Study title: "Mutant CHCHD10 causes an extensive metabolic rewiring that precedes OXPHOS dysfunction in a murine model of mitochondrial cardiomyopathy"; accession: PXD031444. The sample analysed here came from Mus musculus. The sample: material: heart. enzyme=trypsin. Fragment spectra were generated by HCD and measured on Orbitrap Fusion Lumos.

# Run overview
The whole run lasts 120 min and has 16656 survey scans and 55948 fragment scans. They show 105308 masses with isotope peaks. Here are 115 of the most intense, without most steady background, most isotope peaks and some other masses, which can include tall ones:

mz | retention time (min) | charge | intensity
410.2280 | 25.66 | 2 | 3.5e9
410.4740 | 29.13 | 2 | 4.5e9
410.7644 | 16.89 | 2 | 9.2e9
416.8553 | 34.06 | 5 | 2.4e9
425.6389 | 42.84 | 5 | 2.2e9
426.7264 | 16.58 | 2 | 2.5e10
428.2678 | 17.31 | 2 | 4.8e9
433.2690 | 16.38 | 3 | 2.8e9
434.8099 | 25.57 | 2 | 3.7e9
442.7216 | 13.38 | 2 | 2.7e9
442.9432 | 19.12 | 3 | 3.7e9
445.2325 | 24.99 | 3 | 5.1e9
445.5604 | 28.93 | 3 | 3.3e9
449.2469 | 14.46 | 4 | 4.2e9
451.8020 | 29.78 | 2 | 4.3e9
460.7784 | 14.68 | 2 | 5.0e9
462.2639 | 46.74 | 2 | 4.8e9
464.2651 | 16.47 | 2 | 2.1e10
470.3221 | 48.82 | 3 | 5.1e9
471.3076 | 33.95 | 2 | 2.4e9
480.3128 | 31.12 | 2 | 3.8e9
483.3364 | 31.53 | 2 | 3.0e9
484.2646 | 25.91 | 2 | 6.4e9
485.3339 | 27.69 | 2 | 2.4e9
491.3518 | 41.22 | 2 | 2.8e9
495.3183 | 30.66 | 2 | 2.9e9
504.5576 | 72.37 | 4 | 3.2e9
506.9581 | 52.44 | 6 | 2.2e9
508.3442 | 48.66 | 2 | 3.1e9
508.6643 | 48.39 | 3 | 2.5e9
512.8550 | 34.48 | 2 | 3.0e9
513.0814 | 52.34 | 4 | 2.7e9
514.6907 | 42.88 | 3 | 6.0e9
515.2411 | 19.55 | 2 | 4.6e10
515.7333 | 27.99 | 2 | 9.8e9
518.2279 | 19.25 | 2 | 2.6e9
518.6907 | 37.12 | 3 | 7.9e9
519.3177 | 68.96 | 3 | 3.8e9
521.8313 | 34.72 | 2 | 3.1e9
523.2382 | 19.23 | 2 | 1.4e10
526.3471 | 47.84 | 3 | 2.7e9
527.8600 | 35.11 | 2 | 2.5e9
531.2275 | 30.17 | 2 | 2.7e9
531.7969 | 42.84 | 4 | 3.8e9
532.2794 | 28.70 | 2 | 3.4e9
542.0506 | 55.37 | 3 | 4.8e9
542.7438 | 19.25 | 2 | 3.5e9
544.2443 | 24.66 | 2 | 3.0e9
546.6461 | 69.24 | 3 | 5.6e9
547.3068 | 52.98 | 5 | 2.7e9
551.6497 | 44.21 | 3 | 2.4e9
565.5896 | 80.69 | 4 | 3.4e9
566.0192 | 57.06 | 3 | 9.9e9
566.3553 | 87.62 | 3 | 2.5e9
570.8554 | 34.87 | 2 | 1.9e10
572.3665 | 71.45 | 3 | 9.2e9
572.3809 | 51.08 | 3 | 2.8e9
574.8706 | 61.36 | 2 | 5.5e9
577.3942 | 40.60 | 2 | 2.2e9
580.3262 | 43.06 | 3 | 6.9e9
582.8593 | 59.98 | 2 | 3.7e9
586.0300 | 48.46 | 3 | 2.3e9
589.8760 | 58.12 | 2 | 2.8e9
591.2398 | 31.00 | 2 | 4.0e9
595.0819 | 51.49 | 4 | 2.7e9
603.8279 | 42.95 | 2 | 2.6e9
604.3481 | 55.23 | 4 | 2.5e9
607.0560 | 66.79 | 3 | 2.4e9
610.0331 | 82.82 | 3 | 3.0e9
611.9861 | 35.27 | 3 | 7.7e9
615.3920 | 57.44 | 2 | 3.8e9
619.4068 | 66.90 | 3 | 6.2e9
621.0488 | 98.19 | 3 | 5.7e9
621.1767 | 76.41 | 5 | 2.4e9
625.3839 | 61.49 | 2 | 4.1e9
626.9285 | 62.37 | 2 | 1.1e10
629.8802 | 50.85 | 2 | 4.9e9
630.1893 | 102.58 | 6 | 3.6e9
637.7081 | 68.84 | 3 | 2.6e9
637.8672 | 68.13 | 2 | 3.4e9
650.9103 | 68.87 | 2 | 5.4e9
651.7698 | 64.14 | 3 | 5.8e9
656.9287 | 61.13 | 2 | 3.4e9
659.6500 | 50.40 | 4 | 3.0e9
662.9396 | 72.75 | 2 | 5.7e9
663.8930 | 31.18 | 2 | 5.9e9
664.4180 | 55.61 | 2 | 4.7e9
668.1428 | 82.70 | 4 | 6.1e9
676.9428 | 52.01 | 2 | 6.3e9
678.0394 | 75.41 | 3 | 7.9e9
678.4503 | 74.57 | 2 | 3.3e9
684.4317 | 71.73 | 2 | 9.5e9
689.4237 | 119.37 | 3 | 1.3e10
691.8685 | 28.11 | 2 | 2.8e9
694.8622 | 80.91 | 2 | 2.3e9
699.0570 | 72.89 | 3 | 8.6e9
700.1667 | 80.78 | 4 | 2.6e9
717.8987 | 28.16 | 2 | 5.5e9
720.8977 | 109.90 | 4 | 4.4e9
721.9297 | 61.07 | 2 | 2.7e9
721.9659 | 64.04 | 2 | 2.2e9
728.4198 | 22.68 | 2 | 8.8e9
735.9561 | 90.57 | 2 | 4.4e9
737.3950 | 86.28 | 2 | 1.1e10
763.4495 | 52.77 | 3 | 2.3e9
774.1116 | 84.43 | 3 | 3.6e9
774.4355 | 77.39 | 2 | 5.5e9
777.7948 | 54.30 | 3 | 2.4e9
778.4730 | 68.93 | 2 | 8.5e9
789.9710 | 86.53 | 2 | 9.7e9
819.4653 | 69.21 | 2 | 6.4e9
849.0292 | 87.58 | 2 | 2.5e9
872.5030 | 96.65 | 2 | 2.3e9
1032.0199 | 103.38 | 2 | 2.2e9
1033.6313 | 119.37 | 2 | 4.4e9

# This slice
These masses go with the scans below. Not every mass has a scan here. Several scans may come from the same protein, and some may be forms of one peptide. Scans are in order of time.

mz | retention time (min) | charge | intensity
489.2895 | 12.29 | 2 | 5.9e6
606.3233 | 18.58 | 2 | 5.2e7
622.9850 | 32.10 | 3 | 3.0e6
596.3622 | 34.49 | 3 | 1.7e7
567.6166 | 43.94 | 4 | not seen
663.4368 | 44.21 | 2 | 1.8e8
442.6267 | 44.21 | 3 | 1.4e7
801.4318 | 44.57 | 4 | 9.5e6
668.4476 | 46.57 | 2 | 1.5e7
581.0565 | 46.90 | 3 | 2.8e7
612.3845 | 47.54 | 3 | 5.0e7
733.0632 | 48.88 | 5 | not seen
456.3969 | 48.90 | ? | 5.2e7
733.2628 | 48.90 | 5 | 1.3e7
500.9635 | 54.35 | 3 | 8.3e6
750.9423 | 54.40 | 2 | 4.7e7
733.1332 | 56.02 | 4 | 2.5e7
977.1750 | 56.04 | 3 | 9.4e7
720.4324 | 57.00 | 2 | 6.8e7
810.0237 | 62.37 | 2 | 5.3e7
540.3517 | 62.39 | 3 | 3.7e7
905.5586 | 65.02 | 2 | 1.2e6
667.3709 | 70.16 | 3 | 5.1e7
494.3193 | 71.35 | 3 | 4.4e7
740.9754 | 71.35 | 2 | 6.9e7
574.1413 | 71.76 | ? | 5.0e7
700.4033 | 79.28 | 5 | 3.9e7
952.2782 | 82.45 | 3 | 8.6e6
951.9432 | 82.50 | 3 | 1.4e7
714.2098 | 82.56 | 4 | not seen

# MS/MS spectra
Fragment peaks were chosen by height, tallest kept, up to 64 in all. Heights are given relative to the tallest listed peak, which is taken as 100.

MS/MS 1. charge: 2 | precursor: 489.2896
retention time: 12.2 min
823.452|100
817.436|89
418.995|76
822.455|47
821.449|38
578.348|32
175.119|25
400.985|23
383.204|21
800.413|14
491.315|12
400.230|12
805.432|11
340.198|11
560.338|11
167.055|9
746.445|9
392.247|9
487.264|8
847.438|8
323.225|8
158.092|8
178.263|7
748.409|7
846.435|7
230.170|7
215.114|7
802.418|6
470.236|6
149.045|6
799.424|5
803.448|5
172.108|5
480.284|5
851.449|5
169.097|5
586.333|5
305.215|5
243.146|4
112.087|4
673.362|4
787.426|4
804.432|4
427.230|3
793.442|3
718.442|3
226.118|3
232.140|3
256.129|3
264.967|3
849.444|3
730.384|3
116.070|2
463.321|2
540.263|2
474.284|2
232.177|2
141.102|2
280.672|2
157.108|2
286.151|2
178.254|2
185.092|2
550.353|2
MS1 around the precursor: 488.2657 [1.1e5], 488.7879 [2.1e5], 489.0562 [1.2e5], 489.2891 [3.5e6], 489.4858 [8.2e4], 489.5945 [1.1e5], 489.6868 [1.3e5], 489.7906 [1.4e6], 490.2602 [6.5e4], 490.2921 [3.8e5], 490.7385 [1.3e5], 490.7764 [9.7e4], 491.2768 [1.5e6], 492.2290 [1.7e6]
Potential peptides:
1. [+304.2071]-SVSPAGR | 0.99
Protein: Titin (Ttn, A2ASS6)
Peak assignments: y1 = 175.119 | y2 = 232.140 | y4 = 400.230 | y5 = 487.264 | y6 = 586.333 | b1 = 392.247 | b2 = 491.315 | b3 = 578.348 | b5 = 746.445 | y1-H2O = 157.108 | y1-NH3 = 158.092 | y2-NH3 = 215.114 | y3-NH3 = 286.151 | y4-NH3 = 383.204 | y5-NH3 = 470.236 | b3-H2O = 560.338 | a2 = 463.321 | a3 = 550.353 | a5 = 718.442 | prec-H2O++ = 480.284 | int(PAG) = 226.118 | int(SPA) = 256.129 | imm R-NH3 = 112.087 | whole tag = 305.215

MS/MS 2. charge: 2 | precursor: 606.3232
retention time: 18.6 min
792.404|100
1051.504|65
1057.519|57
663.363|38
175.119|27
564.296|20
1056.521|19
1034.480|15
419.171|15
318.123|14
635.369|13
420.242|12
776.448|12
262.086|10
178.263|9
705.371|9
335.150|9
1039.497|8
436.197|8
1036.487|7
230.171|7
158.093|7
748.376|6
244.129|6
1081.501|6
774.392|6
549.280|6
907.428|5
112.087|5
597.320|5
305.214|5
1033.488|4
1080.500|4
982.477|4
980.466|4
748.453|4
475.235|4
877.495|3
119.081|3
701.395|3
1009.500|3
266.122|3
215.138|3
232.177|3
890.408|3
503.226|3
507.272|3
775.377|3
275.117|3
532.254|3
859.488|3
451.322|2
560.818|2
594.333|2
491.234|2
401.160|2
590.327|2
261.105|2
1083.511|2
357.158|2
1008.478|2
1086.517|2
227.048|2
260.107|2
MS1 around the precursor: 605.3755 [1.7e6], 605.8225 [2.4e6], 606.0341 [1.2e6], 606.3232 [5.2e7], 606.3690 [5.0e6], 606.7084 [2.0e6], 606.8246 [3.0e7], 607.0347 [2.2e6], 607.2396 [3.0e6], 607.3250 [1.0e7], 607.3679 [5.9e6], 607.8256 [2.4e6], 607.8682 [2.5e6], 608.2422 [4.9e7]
Potential peptides:
1. [+304.2071]-DSGVITC[+57.0215]R | 0.99
Protein: Titin (Ttn, A2ASS6)
Peak assignments: y1 = 175.119 | y2 = 335.150 | y3 = 436.197 | y4 = 549.280 | y6 = 705.371 | y7 = 792.404 | b1 = 420.242 | b2 = 507.272 | b3 = 564.296 | b4 = 663.363 | b5 = 776.448 | b6 = 877.495 | y1-NH3 = 158.093 | y2-NH3 = 318.123 | y3-NH3 = 419.171 | y4-NH3 = 532.254 | y7-H2O = 774.392 | y7-NH3 = 775.377 | b6-H2O = 859.488 | a4 = 635.369 | a5 = 748.453 | prec-H2O++ = 597.320 | int(IT) = 215.138 | int(SGV) = 244.129 | int(TC[+57.0215]) = 262.086 | imm R-NH3 = 112.087 | whole tag = 305.214

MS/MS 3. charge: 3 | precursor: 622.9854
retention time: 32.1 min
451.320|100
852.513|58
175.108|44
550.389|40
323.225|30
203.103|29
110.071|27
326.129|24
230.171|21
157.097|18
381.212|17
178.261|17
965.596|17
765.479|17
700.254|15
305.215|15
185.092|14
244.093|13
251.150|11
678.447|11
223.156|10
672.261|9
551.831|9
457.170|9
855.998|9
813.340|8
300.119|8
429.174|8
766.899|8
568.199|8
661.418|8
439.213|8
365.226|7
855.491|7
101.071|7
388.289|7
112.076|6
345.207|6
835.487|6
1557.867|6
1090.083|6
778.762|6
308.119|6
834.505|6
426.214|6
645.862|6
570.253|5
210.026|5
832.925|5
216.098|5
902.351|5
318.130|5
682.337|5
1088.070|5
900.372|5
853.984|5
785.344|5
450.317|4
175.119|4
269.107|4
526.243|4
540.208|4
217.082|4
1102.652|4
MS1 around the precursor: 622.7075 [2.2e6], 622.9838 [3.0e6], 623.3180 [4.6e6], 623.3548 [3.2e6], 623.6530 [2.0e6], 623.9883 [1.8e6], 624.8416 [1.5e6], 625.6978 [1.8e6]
Potential peptides:
1. TTDQMGMHISSQVK[+304.2071] | 0.99
Protein: Titin (Ttn, A2ASS6)
Peak assignments: y1 = 451.320 | y2 = 550.389 | y3 = 678.447 | y4 = 765.479 | y5 = 852.513 | y6 = 965.596 | y7 = 1102.652 | y7++ = 551.831 | y9++ = 645.862 | y12++ = 832.925 | b2 = 203.103 | b3 = 318.130 | b8 = 902.351 | y3-NH3 = 661.418 | y5-H2O = 834.505 | y5-NH3 = 835.487 | y11-NH3++ = 766.899 | b2-H2O = 185.092 | b3-H2O = 300.119 | a2 = 175.108 | int(SQ) = 216.098 | int(TD) = 217.082 | int(HI-CO) = 223.156 | int(DQ) = 244.093 | int(HI) = 251.150 | int(MH) = 269.107 | int(GMH) = 326.129 | int(GMHI) = 439.213 | int(MGMH) = 457.170 | imm Q = 101.071 | imm H = 110.071 | whole tag = 305.215

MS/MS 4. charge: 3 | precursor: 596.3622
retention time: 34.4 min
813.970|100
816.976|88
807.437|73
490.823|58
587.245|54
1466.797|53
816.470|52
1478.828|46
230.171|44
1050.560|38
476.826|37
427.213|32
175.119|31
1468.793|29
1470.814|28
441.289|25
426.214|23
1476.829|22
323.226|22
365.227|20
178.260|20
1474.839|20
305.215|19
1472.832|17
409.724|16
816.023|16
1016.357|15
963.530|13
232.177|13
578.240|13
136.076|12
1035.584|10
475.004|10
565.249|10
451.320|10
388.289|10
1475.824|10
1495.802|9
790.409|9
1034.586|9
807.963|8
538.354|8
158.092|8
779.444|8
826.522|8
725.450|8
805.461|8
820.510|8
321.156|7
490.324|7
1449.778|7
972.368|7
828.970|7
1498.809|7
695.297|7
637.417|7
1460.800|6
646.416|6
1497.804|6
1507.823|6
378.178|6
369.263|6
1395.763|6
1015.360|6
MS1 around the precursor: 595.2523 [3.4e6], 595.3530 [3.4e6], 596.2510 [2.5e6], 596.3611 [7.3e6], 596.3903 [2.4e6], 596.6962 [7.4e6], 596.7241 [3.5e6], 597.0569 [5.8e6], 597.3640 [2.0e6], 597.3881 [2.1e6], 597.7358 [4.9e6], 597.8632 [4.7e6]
Potential peptides:
1. [+304.2071]-K[+304.2071]SGVPLTTGYR | 0.99
Protein: Titin (Ttn, A2ASS6)
Peak assignments: y1 = 175.119 | y7 = 807.437 | y9 = 963.530 | y10 = 1050.560 | b1++ = 369.263 | b3++ = 441.289 | b4++ = 490.823 | b7++ = 646.416 | b9++ = 725.450 | y1-NH3 = 158.092 | y2-NH3 = 321.156 | y3-NH3 = 378.178 | y7-NH3 = 790.409 | imm Y = 136.076 | whole tag = 305.215

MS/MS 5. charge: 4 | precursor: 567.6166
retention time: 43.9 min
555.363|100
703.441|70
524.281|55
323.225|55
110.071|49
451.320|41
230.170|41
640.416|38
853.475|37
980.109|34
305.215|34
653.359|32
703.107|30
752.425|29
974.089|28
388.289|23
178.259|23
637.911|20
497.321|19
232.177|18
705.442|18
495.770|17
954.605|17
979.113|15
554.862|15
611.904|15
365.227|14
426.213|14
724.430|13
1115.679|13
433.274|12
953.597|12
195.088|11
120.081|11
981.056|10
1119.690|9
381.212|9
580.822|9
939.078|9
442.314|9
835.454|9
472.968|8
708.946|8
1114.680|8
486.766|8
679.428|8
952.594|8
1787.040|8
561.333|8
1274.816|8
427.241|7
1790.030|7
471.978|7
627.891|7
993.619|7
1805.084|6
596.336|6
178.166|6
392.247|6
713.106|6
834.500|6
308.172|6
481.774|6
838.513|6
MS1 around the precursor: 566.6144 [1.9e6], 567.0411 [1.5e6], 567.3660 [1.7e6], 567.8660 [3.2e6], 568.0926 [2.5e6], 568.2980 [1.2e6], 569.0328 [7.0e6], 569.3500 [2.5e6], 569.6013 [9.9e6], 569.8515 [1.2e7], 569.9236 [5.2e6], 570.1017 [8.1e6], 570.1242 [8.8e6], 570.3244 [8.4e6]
Potential peptides:
1. [+304.2071]-QQK[+304.2071]PFFK[+304.2071]K[+304.2071] | 0.85
Protein: Titin (Ttn, A2ASS6)
Peak assignments: y1 = 451.320 | y2++ = 442.314 | y5 = 1274.816 | y5++ = 637.911 | b1 = 433.274 | b2 = 561.333 | b3++ = 497.321 | imm F = 120.081 | whole tag = 305.215
Probably mixed in: [+304.2071]-SFGGVTHGLPEK[+304.2071]K[+304.2071], 4+, precursor 568.09. Ions: b3 = 596.336 | b4 = 653.359 | b5 = 752.425 | b6 = 853.475

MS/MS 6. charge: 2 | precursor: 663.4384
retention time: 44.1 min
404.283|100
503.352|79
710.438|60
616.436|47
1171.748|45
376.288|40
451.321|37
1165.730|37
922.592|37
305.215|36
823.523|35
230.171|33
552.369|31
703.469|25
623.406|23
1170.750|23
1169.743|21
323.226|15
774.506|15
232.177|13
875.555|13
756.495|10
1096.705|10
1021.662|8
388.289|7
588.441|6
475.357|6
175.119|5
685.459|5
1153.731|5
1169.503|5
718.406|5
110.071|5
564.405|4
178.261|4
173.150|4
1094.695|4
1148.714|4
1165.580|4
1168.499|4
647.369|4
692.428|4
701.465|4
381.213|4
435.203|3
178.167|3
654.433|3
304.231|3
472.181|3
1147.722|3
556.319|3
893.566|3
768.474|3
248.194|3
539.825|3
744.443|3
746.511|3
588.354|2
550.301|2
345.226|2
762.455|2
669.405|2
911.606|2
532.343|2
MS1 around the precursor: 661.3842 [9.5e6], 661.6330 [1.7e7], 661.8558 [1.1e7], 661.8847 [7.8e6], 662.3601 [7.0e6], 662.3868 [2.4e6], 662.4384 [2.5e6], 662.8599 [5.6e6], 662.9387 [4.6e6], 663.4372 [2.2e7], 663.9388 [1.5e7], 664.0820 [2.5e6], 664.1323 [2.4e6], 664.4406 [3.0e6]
Potential peptides:
1. [+304.2071]-VVISATK[+304.2071] | 0.99
Protein: Titin (Ttn, A2ASS6)
Peak assignments: y1 = 451.321 | y2 = 552.369 | y3 = 623.406 | y4 = 710.438 | y5 = 823.523 | y6 = 922.592 | b1 = 404.283 | b2 = 503.352 | b3 = 616.436 | b4 = 703.469 | b5 = 774.506 | b6 = 875.555 | y4-H2O = 692.428 | b4-H2O = 685.459 | b5-H2O = 756.495 | a1 = 376.288 | a2 = 475.357 | a3 = 588.441 | a5 = 746.511 | prec-H2O++ = 654.433 | whole tag = 305.215

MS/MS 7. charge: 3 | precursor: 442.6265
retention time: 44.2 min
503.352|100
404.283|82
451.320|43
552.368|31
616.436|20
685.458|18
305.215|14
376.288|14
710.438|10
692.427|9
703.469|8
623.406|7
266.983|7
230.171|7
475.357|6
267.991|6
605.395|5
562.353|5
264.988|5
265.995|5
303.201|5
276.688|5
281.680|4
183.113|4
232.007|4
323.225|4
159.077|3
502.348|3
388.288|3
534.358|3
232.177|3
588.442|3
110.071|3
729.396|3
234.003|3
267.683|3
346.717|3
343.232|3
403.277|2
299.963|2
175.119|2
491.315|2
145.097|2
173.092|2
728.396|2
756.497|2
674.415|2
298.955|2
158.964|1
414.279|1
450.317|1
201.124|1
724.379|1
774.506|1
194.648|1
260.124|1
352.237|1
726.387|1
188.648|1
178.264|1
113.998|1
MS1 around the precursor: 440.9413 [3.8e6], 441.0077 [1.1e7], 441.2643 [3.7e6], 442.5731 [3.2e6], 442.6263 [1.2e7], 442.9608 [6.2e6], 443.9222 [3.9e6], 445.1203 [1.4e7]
The same neutral mass as scan 6, in a different charge state and at about the same time. Shared peaks include scan 6's b2, b3, b4, b5, y1, y2, y3 and y4.
Potential peptides:
1. [+304.2071]-VVISATK[+304.2071] | 0.99
Protein: Titin (Ttn, A2ASS6)
Peak assignments: y1 = 451.320 | y2 = 552.368 | y2++ = 276.688 | y3 = 623.406 | y4 = 710.438 | b1 = 404.283 | b2 = 503.352 | b3 = 616.436 | b4 = 703.469 | b5 = 774.506 | y2-H2O = 534.358 | y2-H2O++ = 267.683 | y3-H2O = 605.395 | y3-H2O++ = 303.201 | y4-H2O = 692.427 | y4-H2O++ = 346.717 | b4-H2O = 685.458 | b5-H2O = 756.497 | a1 = 376.288 | a2 = 475.357 | a3 = 588.442 | int(AT-CO) = 145.097 | int(SA) = 159.077 | int(AT) = 173.092 | int(IS-H2O) = 183.113 | int(IS) = 201.124 | int(SAT) = 260.124 | whole tag = 305.215

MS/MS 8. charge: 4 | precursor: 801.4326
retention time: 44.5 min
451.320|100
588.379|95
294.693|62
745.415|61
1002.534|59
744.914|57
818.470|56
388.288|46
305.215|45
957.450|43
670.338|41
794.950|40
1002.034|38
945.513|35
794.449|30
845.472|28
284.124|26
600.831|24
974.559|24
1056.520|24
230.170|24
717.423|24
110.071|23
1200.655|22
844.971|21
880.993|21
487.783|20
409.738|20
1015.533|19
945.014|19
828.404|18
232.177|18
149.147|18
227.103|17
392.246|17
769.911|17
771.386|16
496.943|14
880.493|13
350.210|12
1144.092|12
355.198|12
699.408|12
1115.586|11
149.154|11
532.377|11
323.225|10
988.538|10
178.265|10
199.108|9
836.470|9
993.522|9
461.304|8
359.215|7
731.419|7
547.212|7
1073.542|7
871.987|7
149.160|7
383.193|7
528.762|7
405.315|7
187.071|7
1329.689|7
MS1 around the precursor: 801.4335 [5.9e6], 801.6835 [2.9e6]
Potential peptides:
1. [+304.2071]-SYDTGEVK[+304.2071]VTAENPEGVTEHK[+304.2071] | 0.99
Protein: Titin (Ttn, A2ASS6)
Peak assignments: y1 = 451.320 | y2 = 588.379 | y2++ = 294.693 | y3 = 717.423 | y3++ = 359.215 | y4 = 818.470 | y4++ = 409.738 | y6 = 974.559 | y6++ = 487.783 | y8 = 1200.655 | y8++ = 600.831 | b1 = 392.246 | b3 = 670.338 | b4 = 771.386 | b5 = 828.404 | b6 = 957.450 | b7 = 1056.520 | b8++ = 744.914 | b9++ = 794.449 | b10++ = 844.971 | b11++ = 880.493 | b12++ = 945.014 | b13++ = 1002.034 | y3-H2O = 699.408 | y3-H2O++ = 350.210 | b13-NH3++ = 993.522 | int(GE) = 187.071 | int(PE-CO) = 199.108 | int(PE) = 227.103 | int(PEG) = 284.124 | int(PEGV) = 383.193 | int(VK[+304.2071]) = 532.377 | imm H = 110.071 | whole tag = 305.215 | b8++ 13C = 745.415 | b9++ 13C = 794.950 | b10++ 13C = 845.472 | b11++ 13C = 880.993 | b12++ 13C = 945.513 | b13++ 13C = 1002.534

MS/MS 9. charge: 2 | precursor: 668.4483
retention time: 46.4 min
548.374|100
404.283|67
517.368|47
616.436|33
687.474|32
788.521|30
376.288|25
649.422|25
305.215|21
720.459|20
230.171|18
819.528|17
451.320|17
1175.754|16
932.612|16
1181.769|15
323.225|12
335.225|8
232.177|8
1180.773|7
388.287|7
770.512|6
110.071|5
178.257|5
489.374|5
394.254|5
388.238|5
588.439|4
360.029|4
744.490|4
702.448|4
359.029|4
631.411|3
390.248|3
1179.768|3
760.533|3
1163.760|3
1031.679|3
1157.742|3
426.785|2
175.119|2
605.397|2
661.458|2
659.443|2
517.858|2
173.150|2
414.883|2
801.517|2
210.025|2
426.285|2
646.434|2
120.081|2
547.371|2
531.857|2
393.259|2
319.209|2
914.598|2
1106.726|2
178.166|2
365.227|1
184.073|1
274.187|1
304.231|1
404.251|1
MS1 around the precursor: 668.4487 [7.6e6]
Potential peptides:
1. [+304.2071]-VIVATPK[+304.2071] | 0.99
Protein: Titin (Ttn, A2ASS6)
Peak assignments: y1 = 451.320 | y2 = 548.374 | y3 = 649.422 | y4 = 720.459 | y5 = 819.528 | y6 = 932.612 | b1 = 404.283 | b2 = 517.368 | b3 = 616.436 | b4 = 687.474 | b5 = 788.521 | y3-H2O = 631.411 | y4-H2O = 702.448 | y5-H2O = 801.517 | y6-H2O = 914.598 | b5-H2O = 770.512 | a1 = 376.288 | a2 = 489.374 | a3 = 588.439 | prec-H2O++ = 659.443 | whole tag = 305.215

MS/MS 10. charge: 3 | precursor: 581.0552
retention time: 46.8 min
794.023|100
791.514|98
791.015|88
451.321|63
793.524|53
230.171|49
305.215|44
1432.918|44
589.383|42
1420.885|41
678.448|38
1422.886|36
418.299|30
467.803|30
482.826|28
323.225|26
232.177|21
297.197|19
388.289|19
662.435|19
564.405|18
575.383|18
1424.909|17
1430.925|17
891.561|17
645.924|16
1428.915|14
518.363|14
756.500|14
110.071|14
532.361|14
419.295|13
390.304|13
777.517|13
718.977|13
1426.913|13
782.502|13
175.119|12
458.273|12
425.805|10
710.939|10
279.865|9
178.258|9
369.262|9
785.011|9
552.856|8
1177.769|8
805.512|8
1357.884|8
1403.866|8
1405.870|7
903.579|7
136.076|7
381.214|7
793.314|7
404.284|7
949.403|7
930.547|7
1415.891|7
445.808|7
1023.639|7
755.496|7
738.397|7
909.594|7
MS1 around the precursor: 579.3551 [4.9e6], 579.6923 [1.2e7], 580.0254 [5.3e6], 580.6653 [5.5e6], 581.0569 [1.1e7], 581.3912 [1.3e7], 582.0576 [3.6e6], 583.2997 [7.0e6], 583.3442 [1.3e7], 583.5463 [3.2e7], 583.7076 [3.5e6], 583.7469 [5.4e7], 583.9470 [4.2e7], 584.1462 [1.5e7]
Potential peptides:
1. [+304.2071]-LK[+304.2071]NVNIK[+304.2071] | 0.99
Protein: Titin (Ttn, A2ASS6)
Peak assignments: y1 = 451.321 | y2 = 564.405 | y3 = 678.448 | y4 = 777.517 | y5 = 891.561 | y6++ = 662.435 | b1 = 418.299 | b2++ = 425.805 | b3++ = 482.826 | b4++ = 532.361 | b5++ = 589.383 | b6++ = 645.924 | a1 = 390.304 | prec-NH3+++ = 575.383 | whole tag = 305.215

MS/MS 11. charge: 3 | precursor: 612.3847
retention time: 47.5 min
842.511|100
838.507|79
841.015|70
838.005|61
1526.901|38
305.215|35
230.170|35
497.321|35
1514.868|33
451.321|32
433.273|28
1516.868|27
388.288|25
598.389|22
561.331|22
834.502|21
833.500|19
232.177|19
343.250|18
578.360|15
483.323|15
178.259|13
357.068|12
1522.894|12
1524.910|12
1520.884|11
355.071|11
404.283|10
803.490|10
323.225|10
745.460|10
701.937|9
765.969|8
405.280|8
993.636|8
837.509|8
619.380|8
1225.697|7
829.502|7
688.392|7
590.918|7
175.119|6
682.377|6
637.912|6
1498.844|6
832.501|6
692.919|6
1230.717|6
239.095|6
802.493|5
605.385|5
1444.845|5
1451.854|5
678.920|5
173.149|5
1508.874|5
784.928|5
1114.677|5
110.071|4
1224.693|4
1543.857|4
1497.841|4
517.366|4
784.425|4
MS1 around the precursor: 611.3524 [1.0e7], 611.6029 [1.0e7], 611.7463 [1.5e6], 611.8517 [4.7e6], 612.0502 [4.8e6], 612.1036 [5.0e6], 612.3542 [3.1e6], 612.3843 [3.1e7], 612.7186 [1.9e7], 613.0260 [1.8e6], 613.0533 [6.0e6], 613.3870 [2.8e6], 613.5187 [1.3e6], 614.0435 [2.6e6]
Against scan 5, this peptide measures about 432.31 Da lighter. Shared peaks include scan 5's b1, b2, b3++ and y1. Moved by the same mass: scan 5's y5 to 842.511 (y4 here).
Potential peptides:
1. [+304.2071]-QQK[+304.2071]PFFK[+304.2071] | 0.99
Protein: Titin (Ttn, A2ASS6)
Peak assignments: y1 = 451.321 | y2 = 598.389 | y3 = 745.460 | y4 = 842.511 | y5++ = 637.912 | y6++ = 701.937 | b1 = 433.273 | b2 = 561.331 | b3 = 993.636 | b3++ = 497.321 | b5++ = 619.380 | b6++ = 692.919 | a1 = 405.280 | whole tag = 305.215

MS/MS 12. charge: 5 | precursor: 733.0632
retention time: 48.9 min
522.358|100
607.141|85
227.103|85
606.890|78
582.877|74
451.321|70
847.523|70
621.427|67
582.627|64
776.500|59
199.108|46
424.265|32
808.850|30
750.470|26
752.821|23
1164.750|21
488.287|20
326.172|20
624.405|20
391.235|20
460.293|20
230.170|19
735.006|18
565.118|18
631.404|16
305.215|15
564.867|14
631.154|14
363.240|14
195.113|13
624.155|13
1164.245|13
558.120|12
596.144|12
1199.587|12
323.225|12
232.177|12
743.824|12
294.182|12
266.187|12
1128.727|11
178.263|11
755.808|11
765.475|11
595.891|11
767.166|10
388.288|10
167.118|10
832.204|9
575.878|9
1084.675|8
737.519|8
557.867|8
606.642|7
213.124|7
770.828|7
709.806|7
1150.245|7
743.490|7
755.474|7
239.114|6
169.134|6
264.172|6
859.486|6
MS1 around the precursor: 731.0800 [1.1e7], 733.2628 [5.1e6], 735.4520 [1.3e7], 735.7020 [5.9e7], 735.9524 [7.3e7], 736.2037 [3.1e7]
Potential peptides:
1. [+304.2071]-K[+304.2071]VVTK[+304.2071]PK[+304.2071]EEAPPPPVPEVAK[+304.2071] | 0.99
Protein: a variant or close relative of Titin (Ttn, A2ASS6)
Peak assignments: y1 = 451.321 | y2 = 522.358 | y3 = 621.427 | y4 = 750.470 | y5 = 847.523 | y5++ = 424.265 | b1 = 737.519 | b5++ = 735.006 | b8+++ = 709.806 | b9++ = 1128.727 | b9+++ = 752.821 | b10++ = 1164.245 | b10+++ = 776.500 | b11+++ = 808.850 | int(PPV) = 294.182 | int(VPE) = 326.172 | int(PPPV) = 391.235 | int(PPPPV) = 488.287 | int(PK[+304.2071]EEA) = 859.486 | whole tag = 305.215 | b10++ 13C = 1164.750

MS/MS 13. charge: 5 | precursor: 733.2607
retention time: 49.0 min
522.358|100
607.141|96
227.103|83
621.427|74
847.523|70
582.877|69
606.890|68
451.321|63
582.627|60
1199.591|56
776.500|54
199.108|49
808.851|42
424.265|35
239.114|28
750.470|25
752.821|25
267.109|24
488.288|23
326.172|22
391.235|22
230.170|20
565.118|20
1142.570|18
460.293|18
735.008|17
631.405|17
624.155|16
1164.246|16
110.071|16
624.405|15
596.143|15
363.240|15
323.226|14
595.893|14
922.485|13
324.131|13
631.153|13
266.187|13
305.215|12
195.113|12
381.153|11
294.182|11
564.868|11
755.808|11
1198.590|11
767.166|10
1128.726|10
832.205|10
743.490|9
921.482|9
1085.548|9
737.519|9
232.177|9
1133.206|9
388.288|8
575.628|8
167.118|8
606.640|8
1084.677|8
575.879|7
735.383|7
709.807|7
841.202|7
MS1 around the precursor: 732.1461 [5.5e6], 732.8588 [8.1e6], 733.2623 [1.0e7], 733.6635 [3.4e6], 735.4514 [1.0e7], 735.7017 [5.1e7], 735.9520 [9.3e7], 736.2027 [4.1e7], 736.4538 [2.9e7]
Potential peptides:
1. [+304.2071]-K[+304.2071]VVTK[+304.2071]PK[+304.2071]EEAPPPPVPEVAK[+304.2071] as its M+1 isotope | 0.99
Protein: a variant or close relative of Titin (Ttn, A2ASS6)
Peak assignments: y1 = 451.321 | y2 = 522.358 | y3 = 621.427 | y4 = 750.470 | y5 = 847.523 | y5++ = 424.265 | b1 = 737.519 | b5++ = 735.008 | b8+++ = 709.807 | b9++ = 1128.726 | b9+++ = 752.821 | b10++ = 1164.246 | b10+++ = 776.500 | b11+++ = 808.851 | b12+++ = 841.202 | int(PPV) = 294.182 | int(VPE) = 326.172 | int(PPPV) = 391.235 | int(PPPPV) = 488.288 | whole tag = 305.215

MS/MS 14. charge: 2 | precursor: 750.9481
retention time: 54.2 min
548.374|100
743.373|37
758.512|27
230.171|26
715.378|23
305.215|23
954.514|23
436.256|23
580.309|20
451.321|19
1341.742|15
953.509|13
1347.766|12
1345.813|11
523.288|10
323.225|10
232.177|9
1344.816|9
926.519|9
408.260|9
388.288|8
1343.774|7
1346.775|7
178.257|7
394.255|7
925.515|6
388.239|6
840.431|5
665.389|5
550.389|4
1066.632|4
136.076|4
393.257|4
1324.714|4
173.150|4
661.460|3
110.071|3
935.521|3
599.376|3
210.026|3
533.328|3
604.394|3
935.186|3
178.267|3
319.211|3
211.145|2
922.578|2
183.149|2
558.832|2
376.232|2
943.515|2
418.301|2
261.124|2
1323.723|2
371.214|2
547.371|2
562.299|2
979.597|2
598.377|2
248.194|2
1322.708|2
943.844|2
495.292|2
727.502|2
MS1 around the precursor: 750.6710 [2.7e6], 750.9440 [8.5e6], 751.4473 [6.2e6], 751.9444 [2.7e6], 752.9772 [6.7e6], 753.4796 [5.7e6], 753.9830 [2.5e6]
Potential peptides:
1. [+304.2071]-MSGYPLPK[+304.2071] | 0.90
Protein: Titin (Ttn, A2ASS6)
Peak assignments: y1 = 451.321 | y2 = 548.374 | y3 = 661.460 | y4 = 758.512 | b1 = 436.256 | b2 = 523.288 | b3 = 580.309 | b4 = 743.373 | b5 = 840.431 | b6 = 953.509 | b3-H2O = 562.299 | a1 = 408.260 | a2 = 495.292 | a4 = 715.378 | a6 = 925.515 | int(PL-CO) = 183.149 | int(PL) = 211.145 | int(YP) = 261.124 | imm Y = 136.076 | whole tag = 305.215

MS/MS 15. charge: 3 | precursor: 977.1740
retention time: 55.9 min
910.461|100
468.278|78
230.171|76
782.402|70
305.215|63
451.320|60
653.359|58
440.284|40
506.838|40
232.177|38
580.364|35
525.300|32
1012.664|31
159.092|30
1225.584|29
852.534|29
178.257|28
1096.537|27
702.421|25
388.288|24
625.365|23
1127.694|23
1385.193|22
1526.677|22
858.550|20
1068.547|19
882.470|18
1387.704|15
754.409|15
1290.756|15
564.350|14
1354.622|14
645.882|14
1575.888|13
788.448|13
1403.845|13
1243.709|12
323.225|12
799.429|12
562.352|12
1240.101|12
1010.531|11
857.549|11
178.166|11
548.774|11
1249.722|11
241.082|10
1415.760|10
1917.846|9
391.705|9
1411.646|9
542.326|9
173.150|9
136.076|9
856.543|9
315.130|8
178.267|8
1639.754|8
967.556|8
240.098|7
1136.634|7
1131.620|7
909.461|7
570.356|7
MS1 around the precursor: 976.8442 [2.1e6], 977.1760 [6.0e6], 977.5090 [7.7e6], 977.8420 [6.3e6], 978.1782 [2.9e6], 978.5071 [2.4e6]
Potential peptides:
1. [+304.2071]-YGQEQWEEGDLYDK[+304.2071]EK[+304.2071] | 0.99
Protein: Titin (Ttn, A2ASS6)
Peak assignments: y1 = 451.320 | y2 = 580.364 | y3 = 1012.664 | y3++ = 506.838 | y4 = 1127.694 | y4++ = 564.350 | y5 = 1290.756 | y5++ = 645.882 | y6 = 1403.845 | y6++ = 702.421 | y8 = 1575.888 | y8++ = 788.448 | y11++ = 1010.531 | b1 = 468.278 | b2 = 525.300 | b3 = 653.359 | b4 = 782.402 | b5 = 910.461 | b6 = 1096.537 | b7 = 1225.584 | b8 = 1354.622 | b9 = 1411.646 | b10 = 1526.677 | b11 = 1639.754 | b13 = 1917.846 | b15++ = 1240.101 | y2-H2O = 562.352 | a1 = 440.284 | a3 = 625.365 | a4 = 754.409 | a5 = 882.470 | a6 = 1068.547 | int(GQE) = 315.130 | imm Y = 136.076 | imm W = 159.092 | whole tag = 305.215

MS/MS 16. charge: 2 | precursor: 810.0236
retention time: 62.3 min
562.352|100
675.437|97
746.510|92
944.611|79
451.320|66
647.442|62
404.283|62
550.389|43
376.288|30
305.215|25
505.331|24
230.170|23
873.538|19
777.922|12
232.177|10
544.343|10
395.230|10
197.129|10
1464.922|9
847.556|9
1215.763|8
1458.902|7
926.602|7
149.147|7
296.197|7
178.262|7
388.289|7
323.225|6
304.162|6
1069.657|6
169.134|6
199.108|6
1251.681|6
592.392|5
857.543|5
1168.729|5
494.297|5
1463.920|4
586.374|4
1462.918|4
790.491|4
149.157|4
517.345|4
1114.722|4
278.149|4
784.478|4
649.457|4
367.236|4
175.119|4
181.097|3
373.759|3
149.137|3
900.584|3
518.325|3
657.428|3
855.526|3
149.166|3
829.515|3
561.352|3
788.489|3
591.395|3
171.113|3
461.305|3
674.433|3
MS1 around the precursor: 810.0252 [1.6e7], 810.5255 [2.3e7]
Potential peptides:
1. [+304.2071]-VTGIPTPVVK[+304.2071] | 0.99
Protein: Titin (Ttn, A2ASS6)
Peak assignments: y1 = 451.320 | y2 = 550.389 | y3 = 649.457 | y4 = 746.510 | y5 = 847.556 | y6 = 944.611 | y8 = 1114.722 | y9 = 1215.763 | b1 = 404.283 | b2 = 505.331 | b3 = 562.352 | b4 = 675.437 | b6 = 873.538 | b8 = 1069.657 | b9 = 1168.729 | y6-H2O = 926.602 | b3-H2O = 544.343 | b4-H2O = 657.428 | b6-H2O = 855.526 | a1 = 376.288 | a4 = 647.442 | int(PV-CO) = 169.134 | int(GI) = 171.113 | int(PT-H2O) = 181.097 | int(PV) = 197.129 | int(PT) = 199.108 | int(PVV) = 296.197 | int(PTPV) = 395.230 | int(PTPVV) = 494.297 | whole tag = 305.215

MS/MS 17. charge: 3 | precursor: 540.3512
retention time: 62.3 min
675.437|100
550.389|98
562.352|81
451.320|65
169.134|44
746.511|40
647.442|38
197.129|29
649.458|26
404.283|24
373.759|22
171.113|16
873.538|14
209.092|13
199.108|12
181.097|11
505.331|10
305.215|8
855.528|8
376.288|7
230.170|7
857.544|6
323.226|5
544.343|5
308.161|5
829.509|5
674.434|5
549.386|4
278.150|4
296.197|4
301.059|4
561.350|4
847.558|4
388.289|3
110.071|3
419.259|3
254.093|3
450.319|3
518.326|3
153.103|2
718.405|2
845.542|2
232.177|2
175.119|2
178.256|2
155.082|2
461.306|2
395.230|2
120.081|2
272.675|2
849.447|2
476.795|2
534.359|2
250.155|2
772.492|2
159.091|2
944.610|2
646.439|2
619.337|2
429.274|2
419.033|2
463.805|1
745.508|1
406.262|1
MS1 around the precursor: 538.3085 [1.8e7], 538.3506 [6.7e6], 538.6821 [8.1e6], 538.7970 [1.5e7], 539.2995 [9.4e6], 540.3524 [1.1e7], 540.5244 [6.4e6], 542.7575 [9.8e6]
The same neutral mass as scan 16, at another charge and at about the same time. Shared peaks include scan 16's b4, b6, y1, y2, y3, y4, y5 and y6.
Potential peptides:
1. [+304.2071]-VTGIPTPVVK[+304.2071] | 0.99
Protein: Titin (Ttn, A2ASS6)
Peak assignments: y1 = 451.320 | y2 = 550.389 | y3 = 649.458 | y4 = 746.511 | y4++ = 373.759 | y5 = 847.558 | y6 = 944.610 | b1 = 404.283 | b2 = 505.331 | b3 = 562.352 | b4 = 675.437 | b5 = 772.492 | b6 = 873.538 | y6-H2O++ = 463.805 | b3-H2O = 544.343 | b6-H2O = 855.528 | a1 = 376.288 | a3 = 534.359 | a4 = 647.442 | a6 = 845.542 | int(PV-CO) = 169.134 | int(GI) = 171.113 | int(PT-H2O) = 181.097 | int(PV) = 197.129 | int(PT) = 199.108 | int(PVV) = 296.197 | int(PTPV) = 395.230 | whole tag = 305.215

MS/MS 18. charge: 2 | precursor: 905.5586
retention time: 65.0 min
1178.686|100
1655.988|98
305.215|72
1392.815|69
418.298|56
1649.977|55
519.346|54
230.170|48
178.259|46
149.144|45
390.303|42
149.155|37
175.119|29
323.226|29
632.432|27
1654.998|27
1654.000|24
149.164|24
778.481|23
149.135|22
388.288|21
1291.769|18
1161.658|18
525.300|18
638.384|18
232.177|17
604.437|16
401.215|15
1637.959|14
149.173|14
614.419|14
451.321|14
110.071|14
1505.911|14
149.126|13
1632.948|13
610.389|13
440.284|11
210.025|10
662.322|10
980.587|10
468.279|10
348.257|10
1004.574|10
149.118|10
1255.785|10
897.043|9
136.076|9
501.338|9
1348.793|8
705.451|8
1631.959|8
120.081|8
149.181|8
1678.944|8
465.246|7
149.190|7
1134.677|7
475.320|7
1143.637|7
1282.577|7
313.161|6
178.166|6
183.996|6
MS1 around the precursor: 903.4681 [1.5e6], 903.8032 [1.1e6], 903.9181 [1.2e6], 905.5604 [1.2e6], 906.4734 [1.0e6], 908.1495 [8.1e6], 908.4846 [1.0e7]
Potential peptides:
1. [+304.2071]-ITIPTFK[+304.2071]PER | 0.99
Protein: Titin (Ttn, A2ASS6)
Peak assignments: y1 = 175.119 | y3 = 401.215 | y5 = 980.587 | y7 = 1178.686 | y8 = 1291.769 | y9 = 1392.815 | b1 = 418.298 | b2 = 519.346 | b3 = 632.432 | b7++ = 705.451 | y7-NH3 = 1161.658 | b2-H2O = 501.338 | b3-H2O = 614.419 | a1 = 390.303 | a3 = 604.437 | prec-NH3++ = 897.043 | int(PTFK[+304.2071]) = 778.481 | int(PTFK[+304.2071]PE) = 1004.574 | imm F = 120.081 | whole tag = 305.215

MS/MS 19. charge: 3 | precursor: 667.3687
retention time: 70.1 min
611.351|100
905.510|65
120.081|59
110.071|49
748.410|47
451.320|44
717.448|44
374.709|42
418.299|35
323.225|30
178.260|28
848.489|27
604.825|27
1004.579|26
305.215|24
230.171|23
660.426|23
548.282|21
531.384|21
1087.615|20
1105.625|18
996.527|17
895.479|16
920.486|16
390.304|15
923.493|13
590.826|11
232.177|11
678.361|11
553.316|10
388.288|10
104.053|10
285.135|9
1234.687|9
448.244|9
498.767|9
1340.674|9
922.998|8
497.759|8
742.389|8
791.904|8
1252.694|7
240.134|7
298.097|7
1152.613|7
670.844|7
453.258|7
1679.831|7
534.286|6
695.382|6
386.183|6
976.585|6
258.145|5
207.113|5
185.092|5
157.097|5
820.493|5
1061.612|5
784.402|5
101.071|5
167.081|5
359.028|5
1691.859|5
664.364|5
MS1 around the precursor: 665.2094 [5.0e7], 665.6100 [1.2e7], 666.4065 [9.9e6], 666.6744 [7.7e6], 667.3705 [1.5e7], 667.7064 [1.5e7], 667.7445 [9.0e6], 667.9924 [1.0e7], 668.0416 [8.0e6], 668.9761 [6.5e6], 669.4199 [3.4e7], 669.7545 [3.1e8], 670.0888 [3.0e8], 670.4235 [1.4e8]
Potential peptides:
1. [+304.2071]-ILEGMGVTFHC[+57.0215]K[+304.2071] | 0.99
Protein: Titin (Ttn, A2ASS6)
Peak assignments: y1 = 451.320 | y2 = 611.351 | y3 = 748.410 | y3++ = 374.709 | y4 = 895.479 | y4++ = 448.244 | y5 = 996.527 | y5++ = 498.767 | y7 = 1152.613 | y9 = 1340.674 | y9++ = 670.844 | y11++ = 791.904 | b1 = 418.299 | b2 = 531.384 | b3 = 660.426 | b4 = 717.448 | b5 = 848.489 | b6 = 905.510 | b7 = 1004.579 | b8 = 1105.625 | b9 = 1252.694 | b10++ = 695.382 | b8-H2O = 1087.615 | b9-H2O = 1234.687 | a1 = 390.304 | a5 = 820.493 | a7 = 976.585 | int(GV) = 157.097 | int(GVT-H2O) = 240.134 | int(GVT) = 258.145 | int(FH) = 285.135 | int(HC[+57.0215]) = 298.097 | int(TFH) = 386.183 | imm M = 104.053 | imm H = 110.071 | imm F = 120.081 | whole tag = 305.215

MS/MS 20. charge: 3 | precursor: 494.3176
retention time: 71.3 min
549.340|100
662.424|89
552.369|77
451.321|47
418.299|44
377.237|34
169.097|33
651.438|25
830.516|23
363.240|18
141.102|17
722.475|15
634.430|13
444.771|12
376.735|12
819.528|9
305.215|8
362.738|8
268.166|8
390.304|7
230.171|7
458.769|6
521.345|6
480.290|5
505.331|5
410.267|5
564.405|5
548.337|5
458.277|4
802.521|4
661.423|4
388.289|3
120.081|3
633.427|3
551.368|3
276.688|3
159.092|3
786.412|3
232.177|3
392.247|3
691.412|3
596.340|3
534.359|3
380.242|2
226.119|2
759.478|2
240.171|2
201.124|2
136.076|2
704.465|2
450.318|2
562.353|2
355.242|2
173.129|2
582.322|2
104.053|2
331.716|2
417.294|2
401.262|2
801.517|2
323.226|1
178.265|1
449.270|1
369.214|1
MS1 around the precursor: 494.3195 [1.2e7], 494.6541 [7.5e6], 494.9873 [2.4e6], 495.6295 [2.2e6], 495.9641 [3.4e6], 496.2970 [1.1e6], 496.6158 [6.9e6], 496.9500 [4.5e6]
Potential peptides:
1. [+304.2071]-LMIPAVTK[+304.2071] | 0.99
Protein: Titin (Ttn, A2ASS6)
Peak assignments: y1 = 451.321 | y2 = 552.369 | y2++ = 276.688 | y3 = 651.438 | y4 = 722.475 | y5 = 819.528 | y5++ = 410.267 | b1 = 418.299 | b2 = 549.340 | b3 = 662.424 | b4 = 759.478 | b5 = 830.516 | y2-H2O = 534.359 | y3-H2O = 633.427 | y4-H2O = 704.465 | y5-H2O = 801.517 | y5-H2O++ = 401.262 | a1 = 390.304 | a2 = 521.345 | a3 = 634.430 | a5 = 802.521 | int(PA-CO) = 141.102 | int(PA) = 169.097 | int(VT-CO) = 173.129 | int(VT) = 201.124 | int(PAV) = 268.166 | int(PAVT) = 369.214 | imm M = 104.053 | whole tag = 305.215

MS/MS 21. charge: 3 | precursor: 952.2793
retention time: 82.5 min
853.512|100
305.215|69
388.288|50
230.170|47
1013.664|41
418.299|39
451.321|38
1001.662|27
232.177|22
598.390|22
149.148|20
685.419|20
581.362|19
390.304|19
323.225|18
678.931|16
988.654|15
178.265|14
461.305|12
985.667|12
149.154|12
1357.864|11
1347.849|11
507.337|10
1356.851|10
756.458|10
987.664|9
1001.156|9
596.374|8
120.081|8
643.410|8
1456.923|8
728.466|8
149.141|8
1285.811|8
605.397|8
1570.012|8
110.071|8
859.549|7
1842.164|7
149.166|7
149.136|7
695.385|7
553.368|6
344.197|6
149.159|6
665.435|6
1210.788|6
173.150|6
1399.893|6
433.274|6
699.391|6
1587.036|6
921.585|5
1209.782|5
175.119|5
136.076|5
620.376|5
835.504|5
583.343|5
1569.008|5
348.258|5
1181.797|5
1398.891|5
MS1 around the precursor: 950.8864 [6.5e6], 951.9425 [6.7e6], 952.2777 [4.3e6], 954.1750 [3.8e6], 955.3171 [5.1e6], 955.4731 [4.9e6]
Potential peptides:
1. [+304.2071]-LYK[+304.2071]PVFVLK[+304.2071]PASFK[+304.2071] as its M+1 isotope | 0.99
Protein: Titin (Ttn, A2ASS6)
Peak assignments: y1 = 451.321 | y2 = 598.390 | y3 = 685.419 | y4 = 756.458 | y5 = 853.512 | y6 = 1285.811 | y6++ = 643.410 | y7 = 1398.891 | b1 = 418.299 | b2 = 581.362 | b3 = 1013.664 | b3++ = 507.337 | b5 = 1209.782 | b5++ = 605.397 | b6 = 1356.851 | b6++ = 678.931 | b7++ = 728.466 | b8 = 1569.008 | b9++ = 1001.156 | y5-H2O = 835.504 | a1 = 390.304 | a2 = 553.368 | a3 = 985.667 | a5 = 1181.797 | int(PVF) = 344.197 | int(YK[+304.2071]) = 596.374 | int(PVFVLK[+304.2071]) = 988.654 | imm F = 120.081 | imm Y = 136.076 | whole tag = 305.215 | b9++ 13C = 1001.662 | b5 13C = 1210.788 | b6 13C = 1357.864 | y7 13C = 1399.893 | b8 13C = 1570.012

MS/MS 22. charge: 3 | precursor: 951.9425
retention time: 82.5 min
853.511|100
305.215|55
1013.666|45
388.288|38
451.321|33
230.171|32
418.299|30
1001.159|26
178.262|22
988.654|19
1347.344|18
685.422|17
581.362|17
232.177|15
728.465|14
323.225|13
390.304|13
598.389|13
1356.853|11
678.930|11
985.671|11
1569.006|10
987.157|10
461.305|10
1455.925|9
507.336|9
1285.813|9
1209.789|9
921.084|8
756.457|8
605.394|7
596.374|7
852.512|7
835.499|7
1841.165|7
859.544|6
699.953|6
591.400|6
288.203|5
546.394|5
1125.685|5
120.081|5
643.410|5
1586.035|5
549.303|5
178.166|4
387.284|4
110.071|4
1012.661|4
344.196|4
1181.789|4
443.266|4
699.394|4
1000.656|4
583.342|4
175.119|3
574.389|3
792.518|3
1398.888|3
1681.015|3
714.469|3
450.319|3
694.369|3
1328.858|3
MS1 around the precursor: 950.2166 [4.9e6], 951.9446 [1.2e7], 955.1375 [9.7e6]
Potential peptides:
1. [+304.2071]-LYK[+304.2071]PVFVLK[+304.2071]PASFK[+304.2071] | 0.99
Protein: Titin (Ttn, A2ASS6)
Peak assignments: y1 = 451.321 | y2 = 598.389 | y3 = 685.422 | y4 = 756.457 | y5 = 853.511 | y6 = 1285.813 | y6++ = 643.410 | y7 = 1398.888 | y7++ = 699.953 | y11 = 1841.165 | y11++ = 921.084 | b1 = 418.299 | b2 = 581.362 | b3 = 1013.666 | b3++ = 507.336 | b5 = 1209.789 | b5++ = 605.394 | b6 = 1356.853 | b6++ = 678.930 | b7 = 1455.925 | b7++ = 728.465 | b8 = 1569.006 | b9++ = 1001.159 | y5-H2O = 835.499 | a1 = 390.304 | a3 = 985.671 | a5 = 1181.789 | a6 = 1328.858 | int(PVF) = 344.196 | int(PVFV) = 443.266 | int(LK[+304.2071]) = 546.394 | int(YK[+304.2071]) = 596.374 | int(PVFVLK[+304.2071]) = 988.654 | imm F = 120.081 | whole tag = 305.215

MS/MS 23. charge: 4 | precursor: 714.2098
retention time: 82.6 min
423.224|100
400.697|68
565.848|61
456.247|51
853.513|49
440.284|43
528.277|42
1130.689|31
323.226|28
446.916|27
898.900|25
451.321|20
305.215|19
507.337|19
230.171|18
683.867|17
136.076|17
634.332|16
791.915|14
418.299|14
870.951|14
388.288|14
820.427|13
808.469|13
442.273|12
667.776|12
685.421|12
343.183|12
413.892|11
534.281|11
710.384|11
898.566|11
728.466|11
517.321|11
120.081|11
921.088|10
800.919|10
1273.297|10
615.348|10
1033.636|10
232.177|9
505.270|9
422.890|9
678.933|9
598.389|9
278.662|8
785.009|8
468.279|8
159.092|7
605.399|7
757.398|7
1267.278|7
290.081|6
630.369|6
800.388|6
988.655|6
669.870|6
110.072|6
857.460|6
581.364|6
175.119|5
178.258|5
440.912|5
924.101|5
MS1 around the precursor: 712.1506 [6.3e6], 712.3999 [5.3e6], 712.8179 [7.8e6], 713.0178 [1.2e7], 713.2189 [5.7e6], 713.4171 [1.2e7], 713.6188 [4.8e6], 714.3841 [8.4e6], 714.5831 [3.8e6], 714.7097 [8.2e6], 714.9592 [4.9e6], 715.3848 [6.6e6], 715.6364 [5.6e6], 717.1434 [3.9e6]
The same neutral mass as scan 22, at another charge and at about the same time. Recurring here: scan 22's b5++, b6++, b7++, y1, y2, y3, y5 and y11++.
Potential peptides:
1. [+304.2071]-LYK[+304.2071]PVFVLK[+304.2071]PASFK[+304.2071] | 0.99
Protein: Titin (Ttn, A2ASS6)
Peak assignments: y1 = 451.321 | y2 = 598.389 | y3 = 685.421 | y5 = 853.513 | y11++ = 921.088 | b1 = 418.299 | b2 = 581.364 | b3++ = 507.337 | b5++ = 605.399 | b6++ = 678.933 | b7++ = 728.466 | b8++ = 785.009 | b9+++ = 667.776 | imm F = 120.081 | imm Y = 136.076 | whole tag = 305.215

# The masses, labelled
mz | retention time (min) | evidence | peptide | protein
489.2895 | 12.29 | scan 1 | [+304.2071]-SVSPAGR | Ttn
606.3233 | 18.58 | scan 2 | [+304.2071]-DSGVITC[+57.0215]R | Ttn
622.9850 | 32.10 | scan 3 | TTDQMGMHISSQVK[+304.2071] | Ttn
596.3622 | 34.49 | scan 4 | [+304.2071]-K[+304.2071]SGVPLTTGYR | Ttn
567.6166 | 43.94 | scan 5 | [+304.2071]-QQK[+304.2071]PFFK[+304.2071]K[+304.2071] | Ttn
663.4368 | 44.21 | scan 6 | [+304.2071]-VVISATK[+304.2071] | Ttn
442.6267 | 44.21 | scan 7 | [+304.2071]-VVISATK[+304.2071] | Ttn
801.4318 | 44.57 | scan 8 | [+304.2071]-SYDTGEVK[+304.2071]VTAENPEGVTEHK[+304.2071] | Ttn
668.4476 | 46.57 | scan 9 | [+304.2071]-VIVATPK[+304.2071] | Ttn
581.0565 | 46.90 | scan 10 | [+304.2071]-LK[+304.2071]NVNIK[+304.2071] | Ttn
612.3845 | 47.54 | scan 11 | [+304.2071]-QQK[+304.2071]PFFK[+304.2071] | Ttn
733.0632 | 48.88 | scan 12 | [+304.2071]-K[+304.2071]VVTK[+304.2071]PK[+304.2071]EEAPPPPVPEVAK[+304.2071] | a variant or close relative of Ttn
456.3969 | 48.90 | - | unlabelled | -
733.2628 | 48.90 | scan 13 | [+304.2071]-K[+304.2071]VVTK[+304.2071]PK[+304.2071]EEAPPPPVPEVAK[+304.2071] as its M+1 isotope | a variant or close relative of Ttn
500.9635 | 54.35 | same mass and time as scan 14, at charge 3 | [+304.2071]-MSGYPLPK[+304.2071] | Ttn
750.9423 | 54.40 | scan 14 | [+304.2071]-MSGYPLPK[+304.2071] | Ttn
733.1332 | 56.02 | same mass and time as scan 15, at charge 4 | [+304.2071]-YGQEQWEEGDLYDK[+304.2071]EK[+304.2071] | Ttn
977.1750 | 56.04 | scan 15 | [+304.2071]-YGQEQWEEGDLYDK[+304.2071]EK[+304.2071] | Ttn
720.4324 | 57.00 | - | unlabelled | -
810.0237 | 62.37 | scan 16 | [+304.2071]-VTGIPTPVVK[+304.2071] | Ttn
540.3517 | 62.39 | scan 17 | [+304.2071]-VTGIPTPVVK[+304.2071] | Ttn
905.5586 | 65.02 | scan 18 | [+304.2071]-ITIPTFK[+304.2071]PER | Ttn
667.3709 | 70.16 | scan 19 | [+304.2071]-ILEGMGVTFHC[+57.0215]K[+304.2071] | Ttn
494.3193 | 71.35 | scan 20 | [+304.2071]-LMIPAVTK[+304.2071] | Ttn
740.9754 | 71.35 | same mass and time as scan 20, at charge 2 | [+304.2071]-LMIPAVTK[+304.2071] | Ttn
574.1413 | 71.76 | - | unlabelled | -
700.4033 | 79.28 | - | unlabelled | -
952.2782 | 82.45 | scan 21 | [+304.2071]-LYK[+304.2071]PVFVLK[+304.2071]PASFK[+304.2071] as its M+1 isotope | Ttn
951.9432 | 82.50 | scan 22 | [+304.2071]-LYK[+304.2071]PVFVLK[+304.2071]PASFK[+304.2071] | Ttn
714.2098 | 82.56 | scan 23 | [+304.2071]-LYK[+304.2071]PVFVLK[+304.2071]PASFK[+304.2071] | Ttn

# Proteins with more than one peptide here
- Scans 1, 2, 3, 4, 5, 6, 7, 8, 9, 10, 11, 12, 13, 14, 15, 16, 17, 18, 19, 20, 21, 22 and 23: 18 peptides of Titin (Ttn, A2ASS6) or of its close relatives.